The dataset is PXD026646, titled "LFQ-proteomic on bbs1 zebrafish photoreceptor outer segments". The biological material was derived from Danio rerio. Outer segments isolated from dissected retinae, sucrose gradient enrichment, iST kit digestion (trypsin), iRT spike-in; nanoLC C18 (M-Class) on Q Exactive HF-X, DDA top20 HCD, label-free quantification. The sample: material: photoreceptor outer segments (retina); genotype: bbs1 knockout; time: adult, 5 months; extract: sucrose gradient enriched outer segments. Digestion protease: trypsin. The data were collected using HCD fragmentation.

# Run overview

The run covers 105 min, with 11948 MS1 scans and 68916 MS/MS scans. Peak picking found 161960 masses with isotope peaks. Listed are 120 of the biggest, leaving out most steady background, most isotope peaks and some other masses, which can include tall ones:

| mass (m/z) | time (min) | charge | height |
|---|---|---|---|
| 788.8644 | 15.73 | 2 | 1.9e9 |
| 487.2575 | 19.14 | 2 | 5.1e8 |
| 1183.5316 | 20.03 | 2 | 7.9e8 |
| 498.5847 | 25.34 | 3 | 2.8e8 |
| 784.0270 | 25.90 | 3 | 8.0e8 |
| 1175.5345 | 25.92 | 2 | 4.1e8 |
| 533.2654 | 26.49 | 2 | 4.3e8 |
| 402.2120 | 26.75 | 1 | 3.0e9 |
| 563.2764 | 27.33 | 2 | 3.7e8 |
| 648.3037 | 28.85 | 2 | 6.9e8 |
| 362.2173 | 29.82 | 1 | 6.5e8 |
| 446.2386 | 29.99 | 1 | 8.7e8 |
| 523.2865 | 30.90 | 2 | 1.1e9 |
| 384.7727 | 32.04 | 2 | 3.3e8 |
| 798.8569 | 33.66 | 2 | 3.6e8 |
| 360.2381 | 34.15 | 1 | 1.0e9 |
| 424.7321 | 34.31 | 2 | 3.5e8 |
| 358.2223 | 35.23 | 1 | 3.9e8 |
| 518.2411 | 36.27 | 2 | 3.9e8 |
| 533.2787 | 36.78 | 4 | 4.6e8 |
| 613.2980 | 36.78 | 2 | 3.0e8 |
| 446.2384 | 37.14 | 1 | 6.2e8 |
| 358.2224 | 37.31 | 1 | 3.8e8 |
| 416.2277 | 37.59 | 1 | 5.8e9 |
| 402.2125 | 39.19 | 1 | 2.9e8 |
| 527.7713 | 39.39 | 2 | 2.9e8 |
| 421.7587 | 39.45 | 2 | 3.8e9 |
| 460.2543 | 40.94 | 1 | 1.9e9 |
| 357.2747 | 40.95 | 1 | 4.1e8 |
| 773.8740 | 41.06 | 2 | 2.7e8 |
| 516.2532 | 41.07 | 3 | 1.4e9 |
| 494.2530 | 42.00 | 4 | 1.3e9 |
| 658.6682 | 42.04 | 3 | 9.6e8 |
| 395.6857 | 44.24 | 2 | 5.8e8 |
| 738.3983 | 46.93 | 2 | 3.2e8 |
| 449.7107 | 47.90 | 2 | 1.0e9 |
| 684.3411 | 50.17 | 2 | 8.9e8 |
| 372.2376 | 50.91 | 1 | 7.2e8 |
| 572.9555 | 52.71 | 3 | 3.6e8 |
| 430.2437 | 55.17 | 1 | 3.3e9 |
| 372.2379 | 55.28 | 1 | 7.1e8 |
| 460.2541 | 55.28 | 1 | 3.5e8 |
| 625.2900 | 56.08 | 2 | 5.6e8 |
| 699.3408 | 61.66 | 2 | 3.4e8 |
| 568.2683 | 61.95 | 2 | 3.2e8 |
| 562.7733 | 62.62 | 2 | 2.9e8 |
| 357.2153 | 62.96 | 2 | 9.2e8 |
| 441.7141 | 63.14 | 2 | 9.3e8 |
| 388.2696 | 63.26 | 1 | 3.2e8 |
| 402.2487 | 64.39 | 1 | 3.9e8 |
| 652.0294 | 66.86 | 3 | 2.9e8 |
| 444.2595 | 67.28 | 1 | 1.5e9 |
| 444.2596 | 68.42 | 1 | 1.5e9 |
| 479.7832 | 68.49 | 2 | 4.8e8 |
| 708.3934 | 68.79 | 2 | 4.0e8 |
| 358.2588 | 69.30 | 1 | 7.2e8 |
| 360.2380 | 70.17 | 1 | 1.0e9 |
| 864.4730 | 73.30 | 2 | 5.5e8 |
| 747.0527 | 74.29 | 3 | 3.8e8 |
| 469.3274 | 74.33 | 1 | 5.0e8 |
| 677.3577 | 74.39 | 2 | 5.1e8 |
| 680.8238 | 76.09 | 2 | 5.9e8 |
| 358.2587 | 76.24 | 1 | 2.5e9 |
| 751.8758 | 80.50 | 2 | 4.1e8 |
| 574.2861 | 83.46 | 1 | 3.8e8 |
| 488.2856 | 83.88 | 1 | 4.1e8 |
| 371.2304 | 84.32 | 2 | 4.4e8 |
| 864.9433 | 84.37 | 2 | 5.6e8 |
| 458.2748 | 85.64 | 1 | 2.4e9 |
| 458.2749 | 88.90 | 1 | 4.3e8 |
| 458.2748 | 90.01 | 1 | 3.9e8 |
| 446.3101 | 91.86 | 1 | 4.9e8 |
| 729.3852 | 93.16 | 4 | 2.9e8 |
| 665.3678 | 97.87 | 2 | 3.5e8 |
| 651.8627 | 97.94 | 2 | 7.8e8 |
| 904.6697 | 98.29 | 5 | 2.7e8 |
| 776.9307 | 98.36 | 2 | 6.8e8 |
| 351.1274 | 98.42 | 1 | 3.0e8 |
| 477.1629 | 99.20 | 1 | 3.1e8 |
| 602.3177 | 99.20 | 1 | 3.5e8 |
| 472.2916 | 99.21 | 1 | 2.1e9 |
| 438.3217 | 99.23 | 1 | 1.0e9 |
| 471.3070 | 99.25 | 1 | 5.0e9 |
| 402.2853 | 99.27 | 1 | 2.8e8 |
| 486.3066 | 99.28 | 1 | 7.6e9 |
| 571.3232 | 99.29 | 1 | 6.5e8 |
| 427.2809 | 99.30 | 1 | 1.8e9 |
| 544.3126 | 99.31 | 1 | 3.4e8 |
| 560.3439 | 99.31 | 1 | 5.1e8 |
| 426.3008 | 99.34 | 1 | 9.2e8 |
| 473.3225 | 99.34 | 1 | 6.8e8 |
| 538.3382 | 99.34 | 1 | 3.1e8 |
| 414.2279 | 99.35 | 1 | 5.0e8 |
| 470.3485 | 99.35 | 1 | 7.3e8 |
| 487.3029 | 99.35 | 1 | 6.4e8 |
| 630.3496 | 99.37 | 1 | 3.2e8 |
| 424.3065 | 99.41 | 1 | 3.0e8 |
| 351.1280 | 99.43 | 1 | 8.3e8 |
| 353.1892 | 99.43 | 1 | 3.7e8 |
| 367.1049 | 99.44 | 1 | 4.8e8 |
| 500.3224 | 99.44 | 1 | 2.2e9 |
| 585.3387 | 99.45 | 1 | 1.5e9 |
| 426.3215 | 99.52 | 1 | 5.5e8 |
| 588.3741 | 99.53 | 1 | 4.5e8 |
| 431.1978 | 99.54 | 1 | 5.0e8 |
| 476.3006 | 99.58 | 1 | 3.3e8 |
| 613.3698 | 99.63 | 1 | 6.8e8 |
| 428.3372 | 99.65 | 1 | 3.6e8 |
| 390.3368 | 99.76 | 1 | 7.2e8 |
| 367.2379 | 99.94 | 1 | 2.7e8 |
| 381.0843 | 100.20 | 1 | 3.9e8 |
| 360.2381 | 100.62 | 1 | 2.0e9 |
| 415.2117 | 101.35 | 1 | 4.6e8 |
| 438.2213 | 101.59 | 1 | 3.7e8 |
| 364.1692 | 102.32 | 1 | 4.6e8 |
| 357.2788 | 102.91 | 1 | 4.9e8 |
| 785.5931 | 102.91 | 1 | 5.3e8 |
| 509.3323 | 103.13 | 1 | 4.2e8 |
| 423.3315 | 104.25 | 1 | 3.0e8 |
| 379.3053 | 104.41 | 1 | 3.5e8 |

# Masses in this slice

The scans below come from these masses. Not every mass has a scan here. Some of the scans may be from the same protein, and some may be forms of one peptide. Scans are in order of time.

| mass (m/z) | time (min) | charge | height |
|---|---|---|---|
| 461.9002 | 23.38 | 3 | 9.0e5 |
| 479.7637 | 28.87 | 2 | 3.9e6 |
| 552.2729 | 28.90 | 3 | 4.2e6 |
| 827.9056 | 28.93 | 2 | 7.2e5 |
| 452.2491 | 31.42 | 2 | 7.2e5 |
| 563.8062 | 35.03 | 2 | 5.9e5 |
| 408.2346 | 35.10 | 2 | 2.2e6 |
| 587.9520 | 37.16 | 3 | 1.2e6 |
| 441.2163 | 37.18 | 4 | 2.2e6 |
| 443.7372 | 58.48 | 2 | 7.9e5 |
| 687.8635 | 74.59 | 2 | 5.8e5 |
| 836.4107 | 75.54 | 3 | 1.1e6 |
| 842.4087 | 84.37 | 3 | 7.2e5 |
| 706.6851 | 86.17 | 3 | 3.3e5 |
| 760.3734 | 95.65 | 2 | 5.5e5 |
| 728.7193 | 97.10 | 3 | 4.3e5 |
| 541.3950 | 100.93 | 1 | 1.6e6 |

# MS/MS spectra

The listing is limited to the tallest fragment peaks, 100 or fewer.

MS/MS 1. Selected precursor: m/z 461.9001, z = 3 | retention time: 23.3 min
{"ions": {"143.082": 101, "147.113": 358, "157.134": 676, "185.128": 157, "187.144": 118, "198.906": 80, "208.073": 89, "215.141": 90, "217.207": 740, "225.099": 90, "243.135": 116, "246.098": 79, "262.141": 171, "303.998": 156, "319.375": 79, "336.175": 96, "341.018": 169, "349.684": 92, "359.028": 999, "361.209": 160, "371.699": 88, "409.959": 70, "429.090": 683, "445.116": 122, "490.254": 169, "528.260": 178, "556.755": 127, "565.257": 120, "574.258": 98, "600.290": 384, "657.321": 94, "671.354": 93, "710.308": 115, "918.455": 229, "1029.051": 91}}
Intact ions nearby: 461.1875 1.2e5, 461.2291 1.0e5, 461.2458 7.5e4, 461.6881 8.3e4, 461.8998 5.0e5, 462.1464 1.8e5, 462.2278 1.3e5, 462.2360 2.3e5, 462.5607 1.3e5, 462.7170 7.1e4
Proposed peptide: ALGSHGNSAVEVDK (confidence 99%)
Interpreted peaks: 147.113: y1, 157.134: a2, 185.128: b2, 262.141: y2, 361.209: y3, 490.254: y4, 528.260: y10++, 600.290: y12++, 918.455: y9

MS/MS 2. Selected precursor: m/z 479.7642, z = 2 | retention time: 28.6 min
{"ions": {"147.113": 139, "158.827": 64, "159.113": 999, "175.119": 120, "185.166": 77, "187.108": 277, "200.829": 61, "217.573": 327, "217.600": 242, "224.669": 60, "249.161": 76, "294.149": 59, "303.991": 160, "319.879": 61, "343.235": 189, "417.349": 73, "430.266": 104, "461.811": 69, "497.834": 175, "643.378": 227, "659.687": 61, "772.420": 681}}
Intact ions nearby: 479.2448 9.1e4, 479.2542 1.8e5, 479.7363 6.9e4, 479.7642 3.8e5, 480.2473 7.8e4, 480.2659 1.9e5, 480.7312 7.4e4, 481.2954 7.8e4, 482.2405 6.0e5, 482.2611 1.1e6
Proposed peptide: SVENVSPVK (confidence 99%)
Interpreted peaks: 147.113: y1, 159.113: a2, 187.108: b2, 343.235: y3, 430.266: y4, 643.378: y6, 772.420: y7

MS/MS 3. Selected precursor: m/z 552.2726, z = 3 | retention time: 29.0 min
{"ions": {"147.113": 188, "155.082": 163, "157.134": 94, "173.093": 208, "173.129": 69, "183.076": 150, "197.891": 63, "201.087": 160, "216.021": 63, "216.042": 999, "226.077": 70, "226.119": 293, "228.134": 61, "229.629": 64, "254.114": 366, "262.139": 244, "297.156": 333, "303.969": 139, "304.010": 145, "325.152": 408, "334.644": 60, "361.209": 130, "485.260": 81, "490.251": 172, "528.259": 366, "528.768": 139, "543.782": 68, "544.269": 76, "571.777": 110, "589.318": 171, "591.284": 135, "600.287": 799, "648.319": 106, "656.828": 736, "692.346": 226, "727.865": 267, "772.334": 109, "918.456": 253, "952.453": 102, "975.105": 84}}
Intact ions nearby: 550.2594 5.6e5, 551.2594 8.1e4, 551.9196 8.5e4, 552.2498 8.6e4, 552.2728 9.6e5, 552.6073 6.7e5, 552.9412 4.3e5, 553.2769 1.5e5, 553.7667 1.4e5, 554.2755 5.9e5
Compared with scan 1, this peptide measures about 271.12 Da heavier. The peaks in common include that scan's y1, y2, y3, y4, y9, y10++ and y12++.
Proposed peptide: EAAALGSHGNSAVEVDK (confidence 99%)
Interpreted peaks: 147.113: y1, 173.093: a2, 183.076: b2-H2O, 201.087: b2, 254.114: b3-H2O, 262.139: y2, 325.152: b4-H2O, 361.209: y3, 490.251: y4, 528.259: y10++, 571.777: y11++, 589.318: y5, 591.284: y12-H2O++, 600.287: y12++, 648.319: y13-NH3++, 656.828: y13++, 692.346: y14++, 727.865: y15++, 918.456: y9

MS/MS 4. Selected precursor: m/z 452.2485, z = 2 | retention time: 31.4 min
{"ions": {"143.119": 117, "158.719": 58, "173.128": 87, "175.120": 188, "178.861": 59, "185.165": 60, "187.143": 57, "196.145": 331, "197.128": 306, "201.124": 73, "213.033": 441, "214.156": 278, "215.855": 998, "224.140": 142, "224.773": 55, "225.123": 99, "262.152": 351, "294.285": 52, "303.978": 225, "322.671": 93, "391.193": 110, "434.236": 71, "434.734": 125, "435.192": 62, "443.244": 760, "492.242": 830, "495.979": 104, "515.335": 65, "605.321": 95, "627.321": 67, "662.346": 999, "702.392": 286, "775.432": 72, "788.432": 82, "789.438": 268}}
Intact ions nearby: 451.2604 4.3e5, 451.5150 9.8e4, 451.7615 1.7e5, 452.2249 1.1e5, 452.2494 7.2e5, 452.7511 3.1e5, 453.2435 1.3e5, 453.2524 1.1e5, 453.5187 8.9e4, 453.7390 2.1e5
Proposed peptide: QLGLTESR (confidence 99%)
Interpreted peaks: 175.120: y1, 214.156: a2, 224.140: b2-H2O, 225.123: b2-NH3, 262.152: y2, 322.671: y6-H2O++, 391.193: y3, 443.244: prec-H2O++, 492.242: y4, 605.321: y5, 662.346: y6, 775.432: y7

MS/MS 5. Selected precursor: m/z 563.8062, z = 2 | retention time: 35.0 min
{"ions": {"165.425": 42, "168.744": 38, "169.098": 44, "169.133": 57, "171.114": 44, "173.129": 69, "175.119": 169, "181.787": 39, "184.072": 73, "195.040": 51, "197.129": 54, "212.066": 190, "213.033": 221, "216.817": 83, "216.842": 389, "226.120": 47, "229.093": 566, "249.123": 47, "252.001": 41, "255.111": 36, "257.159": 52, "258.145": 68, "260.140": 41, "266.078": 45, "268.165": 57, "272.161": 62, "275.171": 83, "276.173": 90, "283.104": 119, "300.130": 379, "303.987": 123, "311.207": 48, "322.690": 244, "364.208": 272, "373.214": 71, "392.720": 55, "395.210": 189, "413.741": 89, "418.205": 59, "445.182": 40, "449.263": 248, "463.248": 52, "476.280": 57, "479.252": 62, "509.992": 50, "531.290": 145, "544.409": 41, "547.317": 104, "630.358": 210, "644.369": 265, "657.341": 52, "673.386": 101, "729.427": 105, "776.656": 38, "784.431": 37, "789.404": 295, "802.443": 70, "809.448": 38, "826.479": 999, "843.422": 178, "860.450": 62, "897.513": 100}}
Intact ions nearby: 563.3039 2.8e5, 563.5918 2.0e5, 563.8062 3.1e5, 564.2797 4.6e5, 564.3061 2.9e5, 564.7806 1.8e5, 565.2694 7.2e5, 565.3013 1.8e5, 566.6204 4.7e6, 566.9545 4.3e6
Proposed peptide: NNAPVVLQDR selected as M+1 (confidence 99%)
Interpreted peaks: 169.098: int AP, 169.133: int PV-CO, 175.119: y1, 197.129: int PV, 212.066: b2-NH3, 229.093: b2, 268.165: int APV, 283.104: b3-NH3, 300.130: b3, 413.741: y7++, 418.205: y3, 449.263: y8++, 531.290: y4, 630.358: y5, 729.427: y6, 809.448: y7-NH3, 826.479: y7, 897.513: y8

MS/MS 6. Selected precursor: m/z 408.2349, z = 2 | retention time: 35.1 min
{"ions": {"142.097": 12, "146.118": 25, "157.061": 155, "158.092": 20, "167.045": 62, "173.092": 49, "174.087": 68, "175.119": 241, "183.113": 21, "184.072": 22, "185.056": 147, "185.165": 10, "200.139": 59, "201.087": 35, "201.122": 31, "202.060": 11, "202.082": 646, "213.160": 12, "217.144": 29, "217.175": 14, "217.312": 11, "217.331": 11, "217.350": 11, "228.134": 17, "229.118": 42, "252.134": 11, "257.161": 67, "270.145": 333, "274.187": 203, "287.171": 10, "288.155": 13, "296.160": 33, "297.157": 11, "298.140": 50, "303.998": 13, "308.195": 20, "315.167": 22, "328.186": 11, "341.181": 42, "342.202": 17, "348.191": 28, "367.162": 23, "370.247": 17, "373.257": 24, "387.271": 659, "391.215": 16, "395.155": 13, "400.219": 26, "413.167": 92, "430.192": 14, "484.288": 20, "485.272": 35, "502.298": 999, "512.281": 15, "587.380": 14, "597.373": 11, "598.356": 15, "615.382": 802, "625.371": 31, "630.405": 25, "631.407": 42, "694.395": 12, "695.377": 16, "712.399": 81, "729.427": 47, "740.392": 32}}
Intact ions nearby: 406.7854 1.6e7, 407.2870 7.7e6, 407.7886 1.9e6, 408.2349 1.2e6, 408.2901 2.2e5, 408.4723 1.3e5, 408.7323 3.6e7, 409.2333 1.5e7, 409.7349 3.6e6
Proposed peptide: AELEVVR (confidence 99%)
Interpreted peaks: 158.092: y1-NH3, 173.092: a2, 175.119: y1, 201.087: b2, 201.122: int EV-CO, 229.118: int EV, 257.161: y2-NH3, 274.187: y2, 296.160: b3-H2O, 308.195: y5++, 328.186: int EVV, 342.202: int LEV, 373.257: y3, 484.288: y4-H2O, 485.272: y4-NH3, 502.298: y4, 597.373: y5-H2O, 598.356: y5-NH3, 615.382: y5

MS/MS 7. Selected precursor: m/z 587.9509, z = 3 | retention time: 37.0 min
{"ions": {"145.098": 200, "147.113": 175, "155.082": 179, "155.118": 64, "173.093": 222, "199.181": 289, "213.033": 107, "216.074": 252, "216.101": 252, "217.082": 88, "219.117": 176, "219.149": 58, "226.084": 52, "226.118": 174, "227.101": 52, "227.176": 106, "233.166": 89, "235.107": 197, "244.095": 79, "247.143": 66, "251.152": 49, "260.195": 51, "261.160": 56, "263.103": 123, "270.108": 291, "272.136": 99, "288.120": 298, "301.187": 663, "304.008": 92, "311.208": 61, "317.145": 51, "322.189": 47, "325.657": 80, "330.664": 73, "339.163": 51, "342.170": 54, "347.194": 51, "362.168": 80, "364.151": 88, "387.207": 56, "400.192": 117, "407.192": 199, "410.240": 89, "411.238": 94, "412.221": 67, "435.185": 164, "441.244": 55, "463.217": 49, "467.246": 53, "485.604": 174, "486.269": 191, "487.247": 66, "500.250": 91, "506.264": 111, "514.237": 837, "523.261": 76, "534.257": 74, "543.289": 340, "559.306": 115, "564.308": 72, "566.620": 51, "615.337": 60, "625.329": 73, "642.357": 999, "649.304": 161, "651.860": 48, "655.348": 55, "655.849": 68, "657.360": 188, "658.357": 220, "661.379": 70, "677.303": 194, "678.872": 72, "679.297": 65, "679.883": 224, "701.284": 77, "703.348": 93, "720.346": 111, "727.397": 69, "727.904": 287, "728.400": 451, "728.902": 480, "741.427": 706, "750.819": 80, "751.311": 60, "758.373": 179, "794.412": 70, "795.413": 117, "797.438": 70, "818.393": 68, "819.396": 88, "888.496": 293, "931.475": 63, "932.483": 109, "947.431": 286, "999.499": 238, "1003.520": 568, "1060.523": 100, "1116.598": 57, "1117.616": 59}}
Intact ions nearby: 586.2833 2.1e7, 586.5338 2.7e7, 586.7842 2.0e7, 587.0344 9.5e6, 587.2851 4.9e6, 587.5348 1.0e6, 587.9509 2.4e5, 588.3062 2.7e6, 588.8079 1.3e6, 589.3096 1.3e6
Proposed peptide: M(ox)VC(cam)DIKPEIHANYR (confidence 90%)
Interpreted peaks: 219.117: a2, 330.664: y5++, 387.207: y6++, 500.250: y8++, 523.261: y4, 564.308: y9++, 566.620: prec-CH4SO+++, 758.373: y12++, 999.499: y8
Another precursor seems to contribute: ATDFVVNQPGK [z=2] - 147.113: y1, 173.093: b2, 288.120: b3, 301.187: y3, 435.185: b4, 534.257: b5, 543.289: y5, 642.357: y6, 741.427: y7, 888.496: y8, 1003.520: y9

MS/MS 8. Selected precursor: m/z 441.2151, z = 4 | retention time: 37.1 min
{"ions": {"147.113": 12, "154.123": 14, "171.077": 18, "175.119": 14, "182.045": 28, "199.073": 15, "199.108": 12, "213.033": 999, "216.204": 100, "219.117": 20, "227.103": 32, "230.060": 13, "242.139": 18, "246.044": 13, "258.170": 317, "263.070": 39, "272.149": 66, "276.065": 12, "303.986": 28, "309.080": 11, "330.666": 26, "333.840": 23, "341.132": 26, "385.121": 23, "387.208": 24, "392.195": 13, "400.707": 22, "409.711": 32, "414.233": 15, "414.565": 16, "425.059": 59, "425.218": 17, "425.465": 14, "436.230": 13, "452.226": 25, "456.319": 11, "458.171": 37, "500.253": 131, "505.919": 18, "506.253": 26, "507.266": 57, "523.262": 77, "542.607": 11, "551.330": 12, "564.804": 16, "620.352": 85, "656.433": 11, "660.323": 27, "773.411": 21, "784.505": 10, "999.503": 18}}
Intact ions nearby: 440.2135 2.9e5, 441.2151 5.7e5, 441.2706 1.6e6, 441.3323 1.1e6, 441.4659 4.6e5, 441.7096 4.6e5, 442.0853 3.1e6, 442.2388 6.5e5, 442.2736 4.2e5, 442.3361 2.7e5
The same neutral mass as scan 7, at another charge and at about the same time. The peaks in common include that scan's y4, y5++, y6++, y8 and y8++.
Proposed peptide: M(ox)VC(cam)DIKPEIHANYR (confidence 99%)
Interpreted peaks: 175.119: y1, 219.117: a2, 330.666: y5++, 333.840: y8+++, 387.208: y6++, 414.233: y10+++, 414.565: y10+++ 13C, 425.218: prec-CH4SO++++, 452.226: y3, 458.171: b4-CH4SO, 500.253: y8++, 505.919: y12+++, 506.253: y12+++ 13C, 523.262: y4, 660.323: y5, 773.411: y6, 999.503: y8

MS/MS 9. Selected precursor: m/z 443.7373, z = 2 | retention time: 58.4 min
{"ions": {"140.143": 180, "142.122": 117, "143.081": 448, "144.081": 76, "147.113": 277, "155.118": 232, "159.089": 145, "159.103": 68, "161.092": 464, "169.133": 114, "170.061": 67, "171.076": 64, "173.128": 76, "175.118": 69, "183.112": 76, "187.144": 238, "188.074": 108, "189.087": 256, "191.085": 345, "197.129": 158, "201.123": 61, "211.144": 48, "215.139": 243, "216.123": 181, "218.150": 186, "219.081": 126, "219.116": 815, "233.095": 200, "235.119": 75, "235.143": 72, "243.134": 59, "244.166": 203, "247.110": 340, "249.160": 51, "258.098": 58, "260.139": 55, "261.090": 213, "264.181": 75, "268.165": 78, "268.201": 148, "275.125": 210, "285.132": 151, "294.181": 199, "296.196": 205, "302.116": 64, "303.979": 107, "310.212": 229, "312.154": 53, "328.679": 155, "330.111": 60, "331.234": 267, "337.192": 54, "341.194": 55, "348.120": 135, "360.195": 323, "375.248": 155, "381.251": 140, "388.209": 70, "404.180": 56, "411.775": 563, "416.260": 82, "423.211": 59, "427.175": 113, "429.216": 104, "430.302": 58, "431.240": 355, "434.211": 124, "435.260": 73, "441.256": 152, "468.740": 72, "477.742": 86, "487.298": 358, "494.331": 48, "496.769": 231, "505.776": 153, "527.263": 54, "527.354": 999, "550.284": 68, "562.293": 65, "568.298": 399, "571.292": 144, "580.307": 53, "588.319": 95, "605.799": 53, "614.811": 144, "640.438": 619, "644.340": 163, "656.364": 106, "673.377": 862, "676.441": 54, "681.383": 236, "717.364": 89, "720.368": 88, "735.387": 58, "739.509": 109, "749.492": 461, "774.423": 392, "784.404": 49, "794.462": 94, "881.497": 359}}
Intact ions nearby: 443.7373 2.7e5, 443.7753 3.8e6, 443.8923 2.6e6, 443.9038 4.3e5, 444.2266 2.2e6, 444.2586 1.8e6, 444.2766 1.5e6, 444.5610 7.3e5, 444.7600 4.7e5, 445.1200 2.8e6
Proposed peptide: unknown
Some peaks fit a peptide that may have been co-isolated: M(ox)VLPVLAK [z=2] - 147.113: y1, 218.150: y2, 247.110: b2, 331.234: y3, 360.195: b3, 430.302: y4, 527.354: y5, 640.438: y6, 739.509: y7

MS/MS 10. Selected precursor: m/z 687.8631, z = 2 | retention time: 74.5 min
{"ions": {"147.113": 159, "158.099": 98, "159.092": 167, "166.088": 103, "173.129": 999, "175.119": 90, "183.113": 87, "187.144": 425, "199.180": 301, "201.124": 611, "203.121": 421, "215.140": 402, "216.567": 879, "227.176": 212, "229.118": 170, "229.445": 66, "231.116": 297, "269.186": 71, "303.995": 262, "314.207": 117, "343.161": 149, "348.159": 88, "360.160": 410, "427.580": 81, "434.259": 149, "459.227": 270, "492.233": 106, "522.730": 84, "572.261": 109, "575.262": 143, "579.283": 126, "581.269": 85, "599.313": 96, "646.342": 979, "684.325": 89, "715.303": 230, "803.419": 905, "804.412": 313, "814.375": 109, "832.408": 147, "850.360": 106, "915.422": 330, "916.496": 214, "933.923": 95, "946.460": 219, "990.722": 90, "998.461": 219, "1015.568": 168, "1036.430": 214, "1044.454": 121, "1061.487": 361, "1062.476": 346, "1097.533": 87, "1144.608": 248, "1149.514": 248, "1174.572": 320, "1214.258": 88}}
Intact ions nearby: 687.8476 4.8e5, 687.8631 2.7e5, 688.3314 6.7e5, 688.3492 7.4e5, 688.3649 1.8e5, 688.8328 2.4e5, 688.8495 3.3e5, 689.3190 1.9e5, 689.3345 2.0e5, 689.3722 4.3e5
Proposed peptide: MVEVIPTLTDEK (confidence 99%)
Interpreted peaks: 147.113: y1, 203.121: a2, 231.116: b2, 360.160: b3, 459.227: b4, 492.233: y4, 803.419: y7, 916.496: y8, 1015.568: y9, 1144.608: y10
Another precursor seems to contribute: TLVM(ox)TVYDFDR [z=2] - 175.119: y1, 215.140: b2, 314.207: b3, 715.303: y5, 814.375: y6, 915.422: y7

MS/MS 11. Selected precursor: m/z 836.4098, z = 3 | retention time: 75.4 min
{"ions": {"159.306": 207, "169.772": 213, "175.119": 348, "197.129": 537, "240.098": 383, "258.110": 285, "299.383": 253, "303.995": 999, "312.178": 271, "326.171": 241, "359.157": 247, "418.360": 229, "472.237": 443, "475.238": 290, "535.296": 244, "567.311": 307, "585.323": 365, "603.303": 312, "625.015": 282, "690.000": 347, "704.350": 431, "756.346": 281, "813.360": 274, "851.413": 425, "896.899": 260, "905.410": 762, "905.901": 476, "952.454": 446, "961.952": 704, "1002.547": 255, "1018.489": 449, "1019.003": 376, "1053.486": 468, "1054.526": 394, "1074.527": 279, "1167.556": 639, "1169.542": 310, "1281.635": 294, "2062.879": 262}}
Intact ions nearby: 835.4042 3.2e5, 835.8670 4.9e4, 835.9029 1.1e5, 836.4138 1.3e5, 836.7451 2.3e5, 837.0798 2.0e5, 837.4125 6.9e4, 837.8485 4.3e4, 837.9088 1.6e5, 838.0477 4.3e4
Proposed peptide: LTEQLLNANDDINTTFTQYHR (confidence 99%)
Interpreted peaks: 175.119: y1, 197.129: b2-H2O, 240.098: int EQ-H2O, 258.110: int EQ, 312.178: y2, 326.171: b3-H2O, 359.157: int TEQ, 472.237: b4, 475.238: y3, 567.311: b5-H2O, 585.323: b5, 603.303: y4, 704.350: y5, 851.413: y6, 896.899: y15-NH3++, 905.410: y15++, 952.454: y7, 961.952: y16++, 1018.489: y17++, 1167.556: y9

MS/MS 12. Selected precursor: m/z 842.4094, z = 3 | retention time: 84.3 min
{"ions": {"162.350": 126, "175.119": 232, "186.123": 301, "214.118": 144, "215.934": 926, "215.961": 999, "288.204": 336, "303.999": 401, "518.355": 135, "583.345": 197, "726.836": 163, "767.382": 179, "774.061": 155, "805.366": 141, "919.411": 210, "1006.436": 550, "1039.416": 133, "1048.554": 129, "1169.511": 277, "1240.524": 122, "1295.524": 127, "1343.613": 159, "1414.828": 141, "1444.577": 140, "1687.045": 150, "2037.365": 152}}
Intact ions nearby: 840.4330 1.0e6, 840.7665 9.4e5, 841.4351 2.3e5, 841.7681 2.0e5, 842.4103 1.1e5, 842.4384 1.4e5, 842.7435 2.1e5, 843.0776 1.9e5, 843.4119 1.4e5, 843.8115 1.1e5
Proposed peptide: TSPIALGTGIGLGM(ox)AYSNC(cam)QNDLR (confidence 90%)
Interpreted peaks: 175.119: y1, 288.204: y2, 583.345: b6, 805.366: y6, 919.411: y7, 1006.436: y8, 1169.511: y9, 1240.524: y10, 1444.577: y12

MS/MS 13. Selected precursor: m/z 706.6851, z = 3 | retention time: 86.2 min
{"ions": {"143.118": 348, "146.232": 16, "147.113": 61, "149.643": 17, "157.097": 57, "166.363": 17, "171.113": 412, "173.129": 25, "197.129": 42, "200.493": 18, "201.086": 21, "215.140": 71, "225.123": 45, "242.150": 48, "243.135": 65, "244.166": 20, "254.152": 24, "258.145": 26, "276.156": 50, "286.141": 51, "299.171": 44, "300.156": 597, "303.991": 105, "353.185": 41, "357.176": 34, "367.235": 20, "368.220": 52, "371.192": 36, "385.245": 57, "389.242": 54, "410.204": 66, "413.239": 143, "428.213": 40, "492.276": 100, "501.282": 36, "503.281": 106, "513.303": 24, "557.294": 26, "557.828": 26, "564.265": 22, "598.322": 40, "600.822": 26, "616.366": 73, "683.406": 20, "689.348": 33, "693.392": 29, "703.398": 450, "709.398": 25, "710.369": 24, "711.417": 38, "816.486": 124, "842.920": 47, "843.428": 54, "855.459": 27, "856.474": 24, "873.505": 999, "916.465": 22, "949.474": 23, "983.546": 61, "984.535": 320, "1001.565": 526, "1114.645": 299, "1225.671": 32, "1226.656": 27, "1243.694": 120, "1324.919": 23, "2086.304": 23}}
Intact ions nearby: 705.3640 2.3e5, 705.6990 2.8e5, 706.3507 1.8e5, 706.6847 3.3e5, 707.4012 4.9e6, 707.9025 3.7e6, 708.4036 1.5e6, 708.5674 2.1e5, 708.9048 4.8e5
Proposed peptide: GVEFPMTELNGYSPIHTPK selected as M+1 (confidence 65%)
Interpreted peaks: 147.113: y1, 157.097: b2, 244.166: y2, 258.145: a3, 286.141: b3, 557.294: y10++, 842.920: y15++, 843.428: y15++ 13C, 916.465: y16++, 1226.656: y11

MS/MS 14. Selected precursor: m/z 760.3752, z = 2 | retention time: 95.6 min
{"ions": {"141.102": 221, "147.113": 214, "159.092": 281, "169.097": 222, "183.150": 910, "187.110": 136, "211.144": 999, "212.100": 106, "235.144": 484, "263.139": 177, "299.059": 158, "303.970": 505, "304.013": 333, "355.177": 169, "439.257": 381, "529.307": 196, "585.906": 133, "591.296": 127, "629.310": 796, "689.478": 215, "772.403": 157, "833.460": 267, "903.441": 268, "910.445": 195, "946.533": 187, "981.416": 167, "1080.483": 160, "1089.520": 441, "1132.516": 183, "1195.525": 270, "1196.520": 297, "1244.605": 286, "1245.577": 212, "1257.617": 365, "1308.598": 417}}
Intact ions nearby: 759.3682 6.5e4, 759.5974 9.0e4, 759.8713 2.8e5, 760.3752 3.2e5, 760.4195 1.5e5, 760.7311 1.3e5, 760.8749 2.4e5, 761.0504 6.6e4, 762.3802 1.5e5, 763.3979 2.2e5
Proposed peptide: VYPAWMENPWVK (confidence 99%)
Interpreted peaks: 147.113: y1, 159.092: imm. W, 235.144: a2, 263.139: b2, 355.177: int PAW, 529.307: y4, 629.310: y10++, 772.403: y6, 903.441: y7, 1089.520: y8, 1257.617: y10

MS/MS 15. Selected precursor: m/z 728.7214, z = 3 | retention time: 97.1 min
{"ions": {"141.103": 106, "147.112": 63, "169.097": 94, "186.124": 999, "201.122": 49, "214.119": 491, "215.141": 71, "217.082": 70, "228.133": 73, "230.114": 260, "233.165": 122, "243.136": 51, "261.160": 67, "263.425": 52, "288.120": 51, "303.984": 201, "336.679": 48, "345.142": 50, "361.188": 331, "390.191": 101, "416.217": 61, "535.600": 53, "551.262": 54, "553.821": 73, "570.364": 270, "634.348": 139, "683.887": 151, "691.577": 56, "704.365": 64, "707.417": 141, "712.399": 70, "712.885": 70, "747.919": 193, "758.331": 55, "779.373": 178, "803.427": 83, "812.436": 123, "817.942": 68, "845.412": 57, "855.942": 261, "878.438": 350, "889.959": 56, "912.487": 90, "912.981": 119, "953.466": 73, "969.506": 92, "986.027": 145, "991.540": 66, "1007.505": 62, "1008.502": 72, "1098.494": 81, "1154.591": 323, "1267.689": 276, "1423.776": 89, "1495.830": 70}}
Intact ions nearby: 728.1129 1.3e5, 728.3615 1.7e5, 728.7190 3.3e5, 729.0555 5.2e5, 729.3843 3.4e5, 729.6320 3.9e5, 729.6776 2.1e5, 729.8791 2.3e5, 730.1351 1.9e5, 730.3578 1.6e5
Proposed peptide: NVFLSEAGVLGQFDHPNVLK (confidence 99%)
Interpreted peaks: 147.112: y1, 186.124: a2, 214.119: b2, 217.082: int SE, 228.133: int AGV, 233.165: int FL-CO, 261.160: int FL, 288.120: int SEA, 345.142: int SEAG, 361.188: b3, 570.364: y5, 634.348: y11++, 683.887: y12++, 707.417: y6, 712.399: y13++, 747.919: y14++, 803.427: y15-H2O++, 812.436: y15++, 855.942: y16++, 912.487: y17++, 969.506: y8, 986.027: y18++, 1154.591: y10, 1267.689: y11, 1423.776: y13

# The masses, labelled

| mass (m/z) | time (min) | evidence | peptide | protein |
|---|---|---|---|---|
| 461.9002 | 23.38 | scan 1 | ALGSHGNSAVEVDK | atp6v1g1 |
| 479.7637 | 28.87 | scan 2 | SVENVSPVK | tom1 |
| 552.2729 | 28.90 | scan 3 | EAAALGSHGNSAVEVDK | atp6v1g1 |
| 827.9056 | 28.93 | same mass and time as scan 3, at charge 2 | EAAALGSHGNSAVEVDK | atp6v1g1 |
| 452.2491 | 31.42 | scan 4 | QLGLTESR | a variant or close relative of ephb2a |
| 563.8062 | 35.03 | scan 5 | NNAPVVLQDR selected as M+1 | tom1 |
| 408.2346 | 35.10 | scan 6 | AELEVVR | tom1 |
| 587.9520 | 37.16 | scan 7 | M(ox)VC(cam)DIKPEIHANYR | atp6v1g1 |
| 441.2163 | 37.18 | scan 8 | M(ox)VC(cam)DIKPEIHANYR | atp6v1g1 |
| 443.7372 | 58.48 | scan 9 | unknown | - |
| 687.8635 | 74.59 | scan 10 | MVEVIPTLTDEK | tom1 |
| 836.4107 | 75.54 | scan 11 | LTEQLLNANDDINTTFTQYHR | tom1 |
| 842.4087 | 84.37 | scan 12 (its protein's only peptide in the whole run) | TSPIALGTGIGLGM(ox)AYSNC(cam)QNDLR | micos10 (rests on one peptide) |
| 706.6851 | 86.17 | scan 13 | GVEFPMTELNGYSPIHTPK selected as M+1 (uncertain) | tom1, if the peptide is right |
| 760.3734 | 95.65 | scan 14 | VYPAWMENPWVK | ephb2a |
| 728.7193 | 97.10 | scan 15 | NVFLSEAGVLGQFDHPNVLK | a variant or close relative of ephb2a |
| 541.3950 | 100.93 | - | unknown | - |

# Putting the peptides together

- Scans 1, 3, 7 and 8: 3 peptides of V-type proton ATPase subunit G (atp6v1g1, Q6PBR5). These scans cover residues 59-75 and 102-115 of its 118 residues.
- Scans 2, 5, 6, 10 and 11: 5 peptides of Target of Myb protein 1 isoform 1 (tom1, A0A0R4IY33). These scans cover residues 107-116, 168-176, 208-214 and 254-286 of its 454 residues. Scan 13 may belong here too.
- Scans 4, 14 and 15: 3 peptides of receptor protein-tyrosine kinase (ephb2a, A0A8M9PL45) or of its close relatives.